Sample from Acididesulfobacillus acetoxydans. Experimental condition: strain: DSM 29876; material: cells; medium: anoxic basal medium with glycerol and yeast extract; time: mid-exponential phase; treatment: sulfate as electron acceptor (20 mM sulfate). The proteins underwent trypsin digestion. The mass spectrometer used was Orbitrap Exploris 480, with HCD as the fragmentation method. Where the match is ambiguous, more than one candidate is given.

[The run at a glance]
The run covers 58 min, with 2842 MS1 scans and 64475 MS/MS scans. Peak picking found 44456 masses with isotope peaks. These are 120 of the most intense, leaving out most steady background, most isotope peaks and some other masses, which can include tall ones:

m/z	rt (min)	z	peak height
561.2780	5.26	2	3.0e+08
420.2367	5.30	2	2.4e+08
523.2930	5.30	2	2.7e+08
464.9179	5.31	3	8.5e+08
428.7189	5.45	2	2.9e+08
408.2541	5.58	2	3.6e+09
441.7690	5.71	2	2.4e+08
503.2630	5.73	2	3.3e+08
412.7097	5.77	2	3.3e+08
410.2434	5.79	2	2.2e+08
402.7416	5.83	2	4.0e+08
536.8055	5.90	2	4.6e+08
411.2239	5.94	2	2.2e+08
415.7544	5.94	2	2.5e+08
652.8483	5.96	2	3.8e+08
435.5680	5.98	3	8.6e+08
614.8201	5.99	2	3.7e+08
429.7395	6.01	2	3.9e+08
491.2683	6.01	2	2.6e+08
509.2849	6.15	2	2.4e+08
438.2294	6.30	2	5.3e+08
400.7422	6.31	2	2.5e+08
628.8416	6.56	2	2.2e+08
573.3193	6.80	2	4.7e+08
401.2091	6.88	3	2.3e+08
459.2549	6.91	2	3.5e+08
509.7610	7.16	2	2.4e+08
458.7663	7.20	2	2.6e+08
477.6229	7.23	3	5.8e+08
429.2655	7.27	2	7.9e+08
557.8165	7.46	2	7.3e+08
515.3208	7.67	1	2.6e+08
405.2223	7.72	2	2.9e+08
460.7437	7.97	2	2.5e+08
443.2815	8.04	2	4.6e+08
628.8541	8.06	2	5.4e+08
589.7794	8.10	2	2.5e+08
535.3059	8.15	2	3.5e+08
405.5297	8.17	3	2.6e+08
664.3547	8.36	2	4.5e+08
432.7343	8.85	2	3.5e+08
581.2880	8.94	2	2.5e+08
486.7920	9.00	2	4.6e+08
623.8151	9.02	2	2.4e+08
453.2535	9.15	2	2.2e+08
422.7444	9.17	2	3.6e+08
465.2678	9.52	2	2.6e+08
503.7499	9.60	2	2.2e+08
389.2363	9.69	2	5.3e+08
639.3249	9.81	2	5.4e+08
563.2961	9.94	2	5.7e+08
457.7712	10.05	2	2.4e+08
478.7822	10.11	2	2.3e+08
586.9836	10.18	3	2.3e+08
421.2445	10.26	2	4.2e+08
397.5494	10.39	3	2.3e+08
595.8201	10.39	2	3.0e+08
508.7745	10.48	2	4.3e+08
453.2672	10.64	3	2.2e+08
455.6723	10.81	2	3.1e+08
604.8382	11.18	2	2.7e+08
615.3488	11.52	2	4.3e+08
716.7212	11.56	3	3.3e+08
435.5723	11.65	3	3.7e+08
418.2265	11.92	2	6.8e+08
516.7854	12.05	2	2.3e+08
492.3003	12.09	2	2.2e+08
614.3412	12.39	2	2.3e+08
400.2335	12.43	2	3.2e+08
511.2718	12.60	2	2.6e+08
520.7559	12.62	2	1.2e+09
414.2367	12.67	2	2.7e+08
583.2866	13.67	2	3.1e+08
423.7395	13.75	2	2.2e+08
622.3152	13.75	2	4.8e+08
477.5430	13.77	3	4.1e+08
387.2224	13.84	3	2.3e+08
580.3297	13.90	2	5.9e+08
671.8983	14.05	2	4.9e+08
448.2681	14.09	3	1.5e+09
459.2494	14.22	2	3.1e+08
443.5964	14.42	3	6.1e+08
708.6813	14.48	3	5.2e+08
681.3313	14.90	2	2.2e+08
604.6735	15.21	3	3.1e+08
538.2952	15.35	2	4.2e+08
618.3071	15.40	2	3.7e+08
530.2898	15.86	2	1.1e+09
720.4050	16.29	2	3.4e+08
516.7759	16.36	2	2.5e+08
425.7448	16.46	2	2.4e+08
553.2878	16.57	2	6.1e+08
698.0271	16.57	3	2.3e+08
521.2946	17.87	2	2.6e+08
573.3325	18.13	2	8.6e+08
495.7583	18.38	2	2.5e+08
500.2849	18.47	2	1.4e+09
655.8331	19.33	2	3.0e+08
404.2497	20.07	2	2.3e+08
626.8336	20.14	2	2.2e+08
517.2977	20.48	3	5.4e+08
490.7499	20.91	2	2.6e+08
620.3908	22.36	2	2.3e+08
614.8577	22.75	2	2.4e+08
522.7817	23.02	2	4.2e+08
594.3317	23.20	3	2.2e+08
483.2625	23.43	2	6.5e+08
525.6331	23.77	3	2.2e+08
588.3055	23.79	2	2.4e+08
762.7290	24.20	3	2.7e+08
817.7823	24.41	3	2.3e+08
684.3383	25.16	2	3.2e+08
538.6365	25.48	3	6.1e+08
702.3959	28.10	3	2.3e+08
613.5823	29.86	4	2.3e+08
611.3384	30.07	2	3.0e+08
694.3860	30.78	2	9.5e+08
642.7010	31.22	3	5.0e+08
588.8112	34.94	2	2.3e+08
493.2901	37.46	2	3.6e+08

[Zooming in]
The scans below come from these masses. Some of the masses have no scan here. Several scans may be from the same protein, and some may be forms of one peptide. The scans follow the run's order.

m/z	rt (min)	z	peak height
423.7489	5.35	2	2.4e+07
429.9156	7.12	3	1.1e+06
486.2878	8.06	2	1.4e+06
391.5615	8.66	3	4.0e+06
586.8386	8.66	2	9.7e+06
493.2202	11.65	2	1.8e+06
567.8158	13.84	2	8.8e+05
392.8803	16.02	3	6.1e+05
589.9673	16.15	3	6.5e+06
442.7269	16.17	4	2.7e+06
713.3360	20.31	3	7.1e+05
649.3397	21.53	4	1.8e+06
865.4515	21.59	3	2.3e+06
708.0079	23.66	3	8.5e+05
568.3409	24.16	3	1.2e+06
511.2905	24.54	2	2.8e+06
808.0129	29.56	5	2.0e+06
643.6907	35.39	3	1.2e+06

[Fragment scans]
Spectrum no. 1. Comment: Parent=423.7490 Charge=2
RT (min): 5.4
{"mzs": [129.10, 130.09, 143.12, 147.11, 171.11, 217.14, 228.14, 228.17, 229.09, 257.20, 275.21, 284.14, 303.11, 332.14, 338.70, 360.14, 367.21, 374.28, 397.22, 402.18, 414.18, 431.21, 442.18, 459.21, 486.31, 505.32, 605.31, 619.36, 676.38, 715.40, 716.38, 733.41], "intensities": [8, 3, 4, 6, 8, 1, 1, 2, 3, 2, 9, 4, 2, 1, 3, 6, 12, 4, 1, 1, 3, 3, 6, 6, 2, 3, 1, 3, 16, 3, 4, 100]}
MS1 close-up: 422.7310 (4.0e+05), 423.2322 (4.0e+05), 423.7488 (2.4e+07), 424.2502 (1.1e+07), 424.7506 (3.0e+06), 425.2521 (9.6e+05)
Peak assignments:
y1-H2O: 129.10
y1-NH3: 130.09
a2: 143.12
y1: 147.11
b2: 171.11
b3: 228.14
internal VK: 228.17
internal GGN: 229.09
y2-H2O: 257.20
y2: 275.21
internal GNM: 303.11
y6^2: 338.70
internal GGNM: 360.14
y7^2: 367.21
y3: 374.28
internal GNMV: 402.18
y4: 505.32
y5: 619.36
y6: 676.38
y7-NH3: 716.38
y7: 733.41
Best match: IGGNMVKK
Match probability: 0.99
Lower-ranked matches: none close

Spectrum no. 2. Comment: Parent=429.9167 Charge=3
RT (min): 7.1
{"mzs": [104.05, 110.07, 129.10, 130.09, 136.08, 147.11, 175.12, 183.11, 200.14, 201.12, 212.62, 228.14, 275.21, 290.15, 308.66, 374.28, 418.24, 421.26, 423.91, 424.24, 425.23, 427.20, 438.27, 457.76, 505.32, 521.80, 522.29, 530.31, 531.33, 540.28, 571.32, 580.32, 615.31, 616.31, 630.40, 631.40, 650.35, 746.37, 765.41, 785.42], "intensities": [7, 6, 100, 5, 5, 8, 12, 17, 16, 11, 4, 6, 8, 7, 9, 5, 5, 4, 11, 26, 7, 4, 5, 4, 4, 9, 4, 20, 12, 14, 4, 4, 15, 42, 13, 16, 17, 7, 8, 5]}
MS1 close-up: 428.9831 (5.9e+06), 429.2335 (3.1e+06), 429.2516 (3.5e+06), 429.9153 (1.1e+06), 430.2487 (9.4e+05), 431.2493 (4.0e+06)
Relative to scan 1, this peptide measures about 441.24 Da heavier. Recurring here: scan 1's y1, y2, y3 and y4.
Peak assignments:
Imm-M: 104.05
y1-H2O: 129.10
y1-NH3: 130.09
y1: 147.11
a2: 201.12
b4-H2O^2: 212.62
internal IGG: 228.14
y2: 275.21
y3: 374.28
parent-H2O^3: 423.91
parent-NH3^3: 424.24
y4: 505.32
y10-NH3^2: 521.80
y10^2: 530.31
b11^2: 571.32
b8-H2O: 765.41
Best match: EVGRIGGNMVKK
Match probability: 0.90
Lower-ranked matches: none close

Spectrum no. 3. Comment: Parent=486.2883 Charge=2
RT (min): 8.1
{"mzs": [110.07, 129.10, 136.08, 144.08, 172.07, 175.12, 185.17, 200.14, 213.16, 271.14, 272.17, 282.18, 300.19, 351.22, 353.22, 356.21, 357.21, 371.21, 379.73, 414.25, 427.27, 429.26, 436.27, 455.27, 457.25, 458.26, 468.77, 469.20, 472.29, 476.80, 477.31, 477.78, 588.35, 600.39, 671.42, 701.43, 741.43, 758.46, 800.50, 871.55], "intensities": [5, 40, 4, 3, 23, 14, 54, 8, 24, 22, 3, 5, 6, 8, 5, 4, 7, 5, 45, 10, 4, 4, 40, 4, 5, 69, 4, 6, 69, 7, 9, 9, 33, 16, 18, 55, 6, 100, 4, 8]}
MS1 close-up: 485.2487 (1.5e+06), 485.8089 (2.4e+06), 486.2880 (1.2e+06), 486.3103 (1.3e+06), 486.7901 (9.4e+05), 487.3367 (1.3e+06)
Peak assignments:
a2: 144.08
b2: 172.07
y1: 175.12
b3: 271.14
y6^2: 351.22
y8^2: 429.26
parent-NH3^2: 477.78
y5: 588.35
y6: 701.43
y7: 800.50
Best match: NGVLGEKVR
Match probability: 0.99
Lower-ranked matches: none close
Further peaks fit a co-eluting peptide: VLSAKPLSR, 2+, precursor 485.81. Ions: b2 213.16, b3 300.19, y4 472.29, y5 600.39, y6 671.42, y7 758.46, y8 871.55

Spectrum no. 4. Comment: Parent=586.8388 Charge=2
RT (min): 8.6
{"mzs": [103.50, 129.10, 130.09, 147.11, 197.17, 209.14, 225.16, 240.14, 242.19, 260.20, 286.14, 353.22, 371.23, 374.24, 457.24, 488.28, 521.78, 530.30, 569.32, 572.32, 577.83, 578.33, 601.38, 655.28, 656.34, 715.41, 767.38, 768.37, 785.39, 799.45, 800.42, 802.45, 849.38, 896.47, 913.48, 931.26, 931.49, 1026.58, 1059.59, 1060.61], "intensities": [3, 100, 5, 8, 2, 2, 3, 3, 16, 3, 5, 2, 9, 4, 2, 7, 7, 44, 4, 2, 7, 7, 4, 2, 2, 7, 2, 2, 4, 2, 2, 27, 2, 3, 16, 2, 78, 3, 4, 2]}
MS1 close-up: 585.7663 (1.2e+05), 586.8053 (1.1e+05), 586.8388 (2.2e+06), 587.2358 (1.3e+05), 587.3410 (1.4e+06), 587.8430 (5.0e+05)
Peak assignments:
y1-H2O: 129.10
y1-NH3: 130.09
y1: 147.11
b2-NH3: 225.16
b2: 242.19
y2: 260.20
b3-H2O: 353.22
b3: 371.23
y3: 374.24
b8^2: 457.24
y4: 488.28
y9-NH3^2: 521.78
y9^2: 530.30
b5: 572.32
parent-H2O^2: 577.83
parent-NH3^2: 578.33
y5: 601.38
y6: 715.41
b7: 799.45
y7: 802.45
b8-NH3: 896.47
b8: 913.48
y8: 931.49
b9: 1026.58
y9: 1059.59
Best match: LKESNLNNIK
Match probability: 0.99
Lower-ranked matches: none close

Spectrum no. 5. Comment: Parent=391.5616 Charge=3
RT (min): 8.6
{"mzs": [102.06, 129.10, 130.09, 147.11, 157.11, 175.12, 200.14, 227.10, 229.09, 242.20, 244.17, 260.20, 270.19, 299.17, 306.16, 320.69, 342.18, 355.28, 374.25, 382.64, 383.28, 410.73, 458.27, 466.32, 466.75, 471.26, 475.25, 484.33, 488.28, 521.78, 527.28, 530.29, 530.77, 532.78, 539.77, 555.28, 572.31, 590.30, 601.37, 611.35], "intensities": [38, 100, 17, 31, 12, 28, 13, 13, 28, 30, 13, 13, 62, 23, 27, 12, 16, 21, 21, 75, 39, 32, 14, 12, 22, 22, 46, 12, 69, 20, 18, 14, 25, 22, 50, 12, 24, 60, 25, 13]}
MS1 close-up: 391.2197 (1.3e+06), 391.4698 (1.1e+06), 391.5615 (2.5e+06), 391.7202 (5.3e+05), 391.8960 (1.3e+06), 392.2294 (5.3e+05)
The same neutral mass as scan 4, in a different charge state and at about the same time. Recurring here: that scan's b5, y1, y2, y4, y5 and y9^2.
Peak assignments:
Imm-E: 102.06
y1-H2O: 129.10
y1-NH3: 130.09
y1: 147.11
y2: 260.20
internal NLN: 342.18
b4: 458.27
y4-NH3: 471.26
y4: 488.28
y9-NH3^2: 521.78
y9^2: 530.29
b5-NH3: 555.28
b5: 572.31
y5: 601.37
Best match: LKESNLNNIK
Match probability: 0.99
Lower-ranked matches: none close

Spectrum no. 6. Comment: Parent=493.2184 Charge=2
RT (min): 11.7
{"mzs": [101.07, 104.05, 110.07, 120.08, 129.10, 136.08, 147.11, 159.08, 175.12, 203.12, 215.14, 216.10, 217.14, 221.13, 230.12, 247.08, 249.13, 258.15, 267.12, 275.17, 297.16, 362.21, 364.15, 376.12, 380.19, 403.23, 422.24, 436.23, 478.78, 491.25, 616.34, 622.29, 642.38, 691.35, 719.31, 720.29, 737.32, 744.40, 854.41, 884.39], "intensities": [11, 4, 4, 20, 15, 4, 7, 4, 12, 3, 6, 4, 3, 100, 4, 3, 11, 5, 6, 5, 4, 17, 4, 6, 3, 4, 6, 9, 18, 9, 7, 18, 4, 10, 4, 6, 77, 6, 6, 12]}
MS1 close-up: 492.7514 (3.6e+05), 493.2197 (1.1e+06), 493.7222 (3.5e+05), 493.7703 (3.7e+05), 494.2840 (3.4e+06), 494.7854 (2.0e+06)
Peak assignments:
Imm-Q: 101.07
Imm-M: 104.05
Imm-F: 120.08
y1-H2O: 129.10
y1: 147.11
internal SQ: 216.10
a2: 221.13
internal DM: 247.08
b2: 249.13
y2-NH3: 258.15
y2: 275.17
y3: 362.21
b3: 364.15
internal DME: 376.12
y4: 491.25
y5: 622.29
y6-H2O: 719.31
y6-NH3: 720.29
y6: 737.32
y7: 884.39
Best match: TFDMESQK
Match probability: 0.90
Lower-ranked matches: none close

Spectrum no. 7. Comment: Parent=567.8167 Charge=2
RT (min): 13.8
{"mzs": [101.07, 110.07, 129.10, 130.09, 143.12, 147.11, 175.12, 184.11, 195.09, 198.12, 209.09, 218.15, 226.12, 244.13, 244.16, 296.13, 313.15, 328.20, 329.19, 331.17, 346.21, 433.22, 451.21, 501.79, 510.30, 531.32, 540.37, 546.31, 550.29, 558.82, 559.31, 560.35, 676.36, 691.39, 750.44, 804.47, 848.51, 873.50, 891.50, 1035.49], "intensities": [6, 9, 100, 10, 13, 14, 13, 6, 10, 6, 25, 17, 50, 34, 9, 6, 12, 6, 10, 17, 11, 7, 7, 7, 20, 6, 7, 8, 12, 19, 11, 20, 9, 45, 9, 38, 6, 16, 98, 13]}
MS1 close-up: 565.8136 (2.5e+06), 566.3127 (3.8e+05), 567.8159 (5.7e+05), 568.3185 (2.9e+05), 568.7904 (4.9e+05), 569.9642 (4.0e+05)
Peak assignments:
Imm-Q: 101.07
y1-H2O: 129.10
y1-NH3: 130.09
y1: 147.11
y2: 218.15
b2-H2O: 226.12
b2: 244.13
b3-H2O: 313.15
y3-NH3: 329.19
b3: 331.17
y3: 346.21
internal SLMT: 433.22
y9-NH3^2: 501.79
y9^2: 510.30
parent-H2O^2: 558.82
parent-NH3^2: 559.31
y5: 560.35
y6: 691.39
y7: 804.47
y8-H2O: 873.50
y8: 891.50
Best match: DKSLMTLQAK
Match probability: 0.99
Lower-ranked matches: none close

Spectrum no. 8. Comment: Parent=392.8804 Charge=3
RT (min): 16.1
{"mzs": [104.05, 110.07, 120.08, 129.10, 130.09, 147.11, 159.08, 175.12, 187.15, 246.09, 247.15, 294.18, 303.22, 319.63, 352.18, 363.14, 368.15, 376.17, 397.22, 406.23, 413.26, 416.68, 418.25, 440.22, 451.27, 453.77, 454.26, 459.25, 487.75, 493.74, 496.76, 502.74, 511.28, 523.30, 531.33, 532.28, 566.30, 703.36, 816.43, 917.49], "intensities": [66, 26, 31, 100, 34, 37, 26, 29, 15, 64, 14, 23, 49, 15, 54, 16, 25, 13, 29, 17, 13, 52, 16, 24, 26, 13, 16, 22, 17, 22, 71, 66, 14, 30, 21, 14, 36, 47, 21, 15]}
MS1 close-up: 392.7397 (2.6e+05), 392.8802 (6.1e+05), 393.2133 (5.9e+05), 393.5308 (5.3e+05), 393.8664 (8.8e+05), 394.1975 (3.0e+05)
Peak assignments:
Imm-M: 104.05
Imm-H: 110.07
y1: 175.12
y5^2: 352.18
y3: 451.27
y7^2: 459.25
y8^2: 523.30
y4: 566.30
y5: 703.36
y6: 816.43
y7: 917.49
Best match: MKTIHDYLR
Match probability: 0.99
Lower-ranked matches: none close

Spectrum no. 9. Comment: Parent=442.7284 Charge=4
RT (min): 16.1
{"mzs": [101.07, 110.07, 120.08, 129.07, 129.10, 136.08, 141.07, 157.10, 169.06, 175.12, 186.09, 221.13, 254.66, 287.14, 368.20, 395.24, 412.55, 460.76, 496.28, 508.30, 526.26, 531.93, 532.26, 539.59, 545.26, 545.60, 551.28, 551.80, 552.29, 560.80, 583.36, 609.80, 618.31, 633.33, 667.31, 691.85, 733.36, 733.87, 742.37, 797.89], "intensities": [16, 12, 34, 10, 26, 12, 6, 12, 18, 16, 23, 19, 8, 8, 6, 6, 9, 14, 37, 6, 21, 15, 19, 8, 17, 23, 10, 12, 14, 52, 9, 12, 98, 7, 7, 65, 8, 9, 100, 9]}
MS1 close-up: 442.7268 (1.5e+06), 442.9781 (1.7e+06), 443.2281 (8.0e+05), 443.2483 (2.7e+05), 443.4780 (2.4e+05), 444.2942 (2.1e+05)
Peak assignments:
Imm-Q: 101.07
Imm-F: 120.08
a2: 129.10
b2: 157.10
y1: 175.12
internal GQ: 186.09
y2-NH3: 287.14
b4-H2O: 368.20
y10^3: 412.55
y7^2: 460.76
y8^2: 496.28
b14^3: 531.93
b14^3 13C: 532.26
y9-H2O^2: 551.80
y9-H2O^2 13C: 552.29
y9^2: 560.80
y10-NH3^2: 609.80
y10^2: 618.31
y11^2: 691.85
y12-H2O^2: 733.36
y12-H2O^2 13C: 733.87
y12^2: 742.37
y13-NH3^2: 797.89
Best match: VGQTFDEAFRNAKER
Match probability: 0.99
Lower-ranked matches: none close

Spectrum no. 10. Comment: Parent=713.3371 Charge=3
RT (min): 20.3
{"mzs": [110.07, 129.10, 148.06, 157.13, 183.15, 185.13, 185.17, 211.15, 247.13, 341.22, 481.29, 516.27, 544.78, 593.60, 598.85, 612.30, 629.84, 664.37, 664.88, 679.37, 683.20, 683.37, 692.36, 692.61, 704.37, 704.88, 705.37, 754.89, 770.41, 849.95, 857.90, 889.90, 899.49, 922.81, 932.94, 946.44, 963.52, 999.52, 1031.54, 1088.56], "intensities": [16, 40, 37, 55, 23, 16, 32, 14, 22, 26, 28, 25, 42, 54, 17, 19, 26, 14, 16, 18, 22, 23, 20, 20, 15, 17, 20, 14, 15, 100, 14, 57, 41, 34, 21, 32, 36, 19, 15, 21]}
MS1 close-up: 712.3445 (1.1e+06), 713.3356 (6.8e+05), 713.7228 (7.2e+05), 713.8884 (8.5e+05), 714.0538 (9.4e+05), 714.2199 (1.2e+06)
Peak assignments:
Imm-H: 110.07
y1: 148.06
y2: 247.13
b15^2: 889.90
b16^2: 946.44
Best match: MIKFAEKEM[+15.9949]SEHGEDIVE
Match probability: 0.45
Lower-ranked matches: M[+15.9949]IKFAEKEMSEHGEDIVE (0.15)

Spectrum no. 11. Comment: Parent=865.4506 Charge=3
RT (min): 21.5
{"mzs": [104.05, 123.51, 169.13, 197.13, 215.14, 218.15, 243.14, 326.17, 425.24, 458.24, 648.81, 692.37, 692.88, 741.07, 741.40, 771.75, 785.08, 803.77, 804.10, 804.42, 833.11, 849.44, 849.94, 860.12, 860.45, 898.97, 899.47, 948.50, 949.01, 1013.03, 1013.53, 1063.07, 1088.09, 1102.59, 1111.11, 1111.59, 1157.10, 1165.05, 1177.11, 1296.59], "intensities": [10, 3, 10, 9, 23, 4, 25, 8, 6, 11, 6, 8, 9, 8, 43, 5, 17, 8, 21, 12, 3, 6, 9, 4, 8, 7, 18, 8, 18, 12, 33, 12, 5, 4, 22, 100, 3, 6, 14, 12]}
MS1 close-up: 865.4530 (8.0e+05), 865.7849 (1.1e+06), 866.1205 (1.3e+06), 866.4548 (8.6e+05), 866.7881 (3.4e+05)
Peak assignments:
Imm-M: 104.05
a2: 215.14
b2: 243.14
internal PVE: 326.17
internal PVEV: 425.24
y4: 458.24
y13^2: 692.37
y13^2 13C: 692.88
y21^3: 741.07
y16^2: 849.44
y16^2 13C: 849.94
y17^2: 898.97
y18^2: 948.50
y19^2: 1013.03
y21-NH3^2: 1102.59
Best match: EIMPVEVVQADGTRAPVKTDEGPR
Match probability: 0.90
Lower-ranked matches: none close

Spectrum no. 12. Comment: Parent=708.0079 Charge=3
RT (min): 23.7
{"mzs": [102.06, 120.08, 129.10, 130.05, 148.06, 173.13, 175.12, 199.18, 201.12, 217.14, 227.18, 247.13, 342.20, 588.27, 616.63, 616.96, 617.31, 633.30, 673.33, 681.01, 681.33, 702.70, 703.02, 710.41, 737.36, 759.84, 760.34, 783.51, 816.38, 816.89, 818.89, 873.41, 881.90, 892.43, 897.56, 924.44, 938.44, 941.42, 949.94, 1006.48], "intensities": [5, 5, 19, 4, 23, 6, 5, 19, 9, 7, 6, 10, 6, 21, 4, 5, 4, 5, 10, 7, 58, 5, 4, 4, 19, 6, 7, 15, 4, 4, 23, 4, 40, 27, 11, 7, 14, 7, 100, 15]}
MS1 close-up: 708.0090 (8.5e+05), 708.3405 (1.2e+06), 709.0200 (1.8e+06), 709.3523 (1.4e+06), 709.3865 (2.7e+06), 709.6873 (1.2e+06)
Peak assignments:
Imm-E: 102.06
Imm-F: 120.08
y1-H2O: 130.05
y1: 148.06
a2: 217.14
y2: 247.13
y3-H2O: 342.20
b15^2: 881.90
b16^2: 938.44
Best match: MIKFAEKEMSEHGEDIVE
Match probability: 0.60
Lower-ranked matches: none close

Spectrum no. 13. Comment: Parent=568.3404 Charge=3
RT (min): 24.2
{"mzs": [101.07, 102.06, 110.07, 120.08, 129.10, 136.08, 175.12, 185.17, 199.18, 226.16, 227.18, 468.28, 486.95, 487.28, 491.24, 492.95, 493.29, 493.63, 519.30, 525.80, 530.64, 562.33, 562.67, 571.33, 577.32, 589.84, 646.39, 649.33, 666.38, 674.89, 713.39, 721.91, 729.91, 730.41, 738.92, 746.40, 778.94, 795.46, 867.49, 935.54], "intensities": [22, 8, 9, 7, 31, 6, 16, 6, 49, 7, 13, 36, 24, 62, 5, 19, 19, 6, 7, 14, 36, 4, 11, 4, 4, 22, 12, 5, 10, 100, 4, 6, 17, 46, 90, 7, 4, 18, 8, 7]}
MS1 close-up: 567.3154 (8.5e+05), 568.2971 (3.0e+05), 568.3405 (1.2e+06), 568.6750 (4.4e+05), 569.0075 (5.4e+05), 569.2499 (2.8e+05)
Peak assignments:
Imm-Q: 101.07
Imm-Y: 136.08
y1: 175.12
a2: 199.18
b2: 227.18
y8^2: 468.28
y13^3: 492.95
y13^3 13C: 493.29
y9^2: 525.80
y14^3: 530.64
parent-H2O^3: 562.33
parent-NH3^3: 562.67
y10^2: 589.84
y11^2: 646.39
y5-NH3: 649.33
y12-NH3^2: 666.38
y12^2: 674.89
y13-H2O^2: 729.91
y13-NH3^2: 730.41
y13^2: 738.92
y14^2: 795.46
y8: 935.54
Best match: LLQGLKDLGVTAYRR
Match probability: 0.99
Lower-ranked matches: none close

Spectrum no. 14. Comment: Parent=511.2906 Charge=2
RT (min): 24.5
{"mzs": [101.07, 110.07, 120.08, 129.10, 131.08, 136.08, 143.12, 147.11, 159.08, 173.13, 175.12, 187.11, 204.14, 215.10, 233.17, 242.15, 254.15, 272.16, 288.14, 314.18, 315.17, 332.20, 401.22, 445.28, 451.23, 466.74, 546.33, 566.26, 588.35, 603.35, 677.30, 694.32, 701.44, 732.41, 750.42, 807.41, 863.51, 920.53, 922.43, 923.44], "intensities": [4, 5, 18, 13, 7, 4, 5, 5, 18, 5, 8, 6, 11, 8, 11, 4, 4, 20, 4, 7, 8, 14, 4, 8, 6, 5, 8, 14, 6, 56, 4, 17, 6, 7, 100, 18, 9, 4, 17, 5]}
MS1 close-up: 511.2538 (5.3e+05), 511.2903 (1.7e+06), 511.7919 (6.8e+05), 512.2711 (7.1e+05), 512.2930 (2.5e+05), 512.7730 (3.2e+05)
Peak assignments:
Imm-Q: 101.07
Imm-F: 120.08
y1-H2O: 129.10
a2: 131.08
y1: 147.11
b2: 159.08
y2-NH3: 187.11
y2: 204.14
internal LQ: 242.15
b3-H2O: 254.15
b3: 272.16
y3-H2O: 314.18
y3-NH3: 315.17
y3: 332.20
b4-H2O: 401.22
y4: 445.28
y5: 546.33
y6: 603.35
y7-H2O: 732.41
y7: 750.42
y8: 863.51
y9: 920.53
Best match: TGIFGTLQGK
Match probability: 0.99
Lower-ranked matches: none close
Further peaks fit a co-eluting peptide: VDLQDFER, 2+, precursor 511.25. Ions: y1 175.12, b2 215.10, y3 451.23, y4 566.26, y5 694.32, y6 807.41, y7 922.43

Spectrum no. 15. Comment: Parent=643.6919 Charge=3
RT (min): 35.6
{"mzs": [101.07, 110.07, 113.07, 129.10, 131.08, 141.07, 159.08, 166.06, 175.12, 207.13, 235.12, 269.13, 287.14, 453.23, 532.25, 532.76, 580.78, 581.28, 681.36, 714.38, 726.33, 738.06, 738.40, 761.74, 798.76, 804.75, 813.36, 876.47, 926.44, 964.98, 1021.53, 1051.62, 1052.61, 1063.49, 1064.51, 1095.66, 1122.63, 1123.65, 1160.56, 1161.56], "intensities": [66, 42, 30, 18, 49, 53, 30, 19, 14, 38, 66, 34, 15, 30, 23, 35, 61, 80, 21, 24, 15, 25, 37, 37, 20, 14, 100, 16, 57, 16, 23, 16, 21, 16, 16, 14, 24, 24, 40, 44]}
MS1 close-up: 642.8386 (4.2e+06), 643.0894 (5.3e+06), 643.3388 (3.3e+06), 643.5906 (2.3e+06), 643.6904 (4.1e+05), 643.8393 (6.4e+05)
Peak assignments:
a1: 101.07
y1: 175.12
Best match: QALIGLDGLQEM[+15.9949]VEIKR
Match probability: 0.20
Lower-ranked matches: NAMLRNIVTSLFKHER (0.10)
Further peaks fit a co-eluting peptide: GTQAAVLVDRFHIPHISTGDMFR, 4+, precursor 642.84. Ions: b2 159.08, y3 453.23, y6 726.33, y7 813.36, y8 926.44, y9 1063.49

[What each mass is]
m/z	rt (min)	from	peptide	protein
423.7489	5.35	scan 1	IGGNMVKK	Small, acid-soluble spore proteins, alpha/beta type (A0A8S0WP44)
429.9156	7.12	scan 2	EVGRIGGNMVKK	Small, acid-soluble spore proteins, alpha/beta type (A0A8S0WP44)
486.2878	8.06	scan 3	NGVLGEKVR	Cobalamin B12-binding domain protein (A0A8S0W202)
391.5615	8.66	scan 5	LKESNLNNIK	rnj
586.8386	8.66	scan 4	LKESNLNNIK	rnj
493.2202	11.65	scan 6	TFDMESQK	mfd
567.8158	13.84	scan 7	DKSLMTLQAK	Carbohydrate ABC transporter substrate-binding protein, CUT1 (A0A8S0Y4K7)
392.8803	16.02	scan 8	MKTIHDYLR	mfd
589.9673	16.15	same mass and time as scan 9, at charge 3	VGQTFDEAFRNAKER	rnj
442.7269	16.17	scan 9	VGQTFDEAFRNAKER	rnj
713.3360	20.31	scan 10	MIKFAEKEM[+15.9949]SEHGEDIVE (only a guess)	Small, acid-soluble spore proteins, alpha/beta type (A0A8S0WP44), if the peptide is right
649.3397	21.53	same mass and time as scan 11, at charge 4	EIMPVEVVQADGTRAPVKTDEGPR	Acetyl-CoA acetyltransferase (A0A8S0W7Y6)
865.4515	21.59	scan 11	EIMPVEVVQADGTRAPVKTDEGPR	Acetyl-CoA acetyltransferase (A0A8S0W7Y6)
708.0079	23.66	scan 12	MIKFAEKEMSEHGEDIVE (uncertain)	Small, acid-soluble spore proteins, alpha/beta type (A0A8S0WP44), if the peptide is right
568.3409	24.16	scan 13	LLQGLKDLGVTAYRR	mfd
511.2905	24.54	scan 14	TGIFGTLQGK	Stage IV sporulation protein B (A0A8S0XC70)
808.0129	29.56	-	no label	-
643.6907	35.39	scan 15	QALIGLDGLQEM[+15.9949]VEIKR (only a guess)	Cobalamin B12-binding domain protein (A0A8S0W202), if the peptide is right

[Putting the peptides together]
- Scans 1 and 2: 2 peptides of Small, acid-soluble spore proteins, alpha/beta type (DEACI_2341, A0A8S0WP44). These scans cover residues 44-55 of its 73 residues. Scans 10 and 12 may belong here too.
- Scans 4, 5 and 9: 2 peptides of Ribonuclease J (rnj, A0A8S0W4M4). These scans cover residues 106-115 and 209-223 of its 554 residues.
- Scans 6, 8 and 13: 3 peptides of Transcription-repair-coupling factor (mfd, A0A8S0XAI6). These scans cover residues 1-9, 203-210 and 425-439 of its 1179 residues.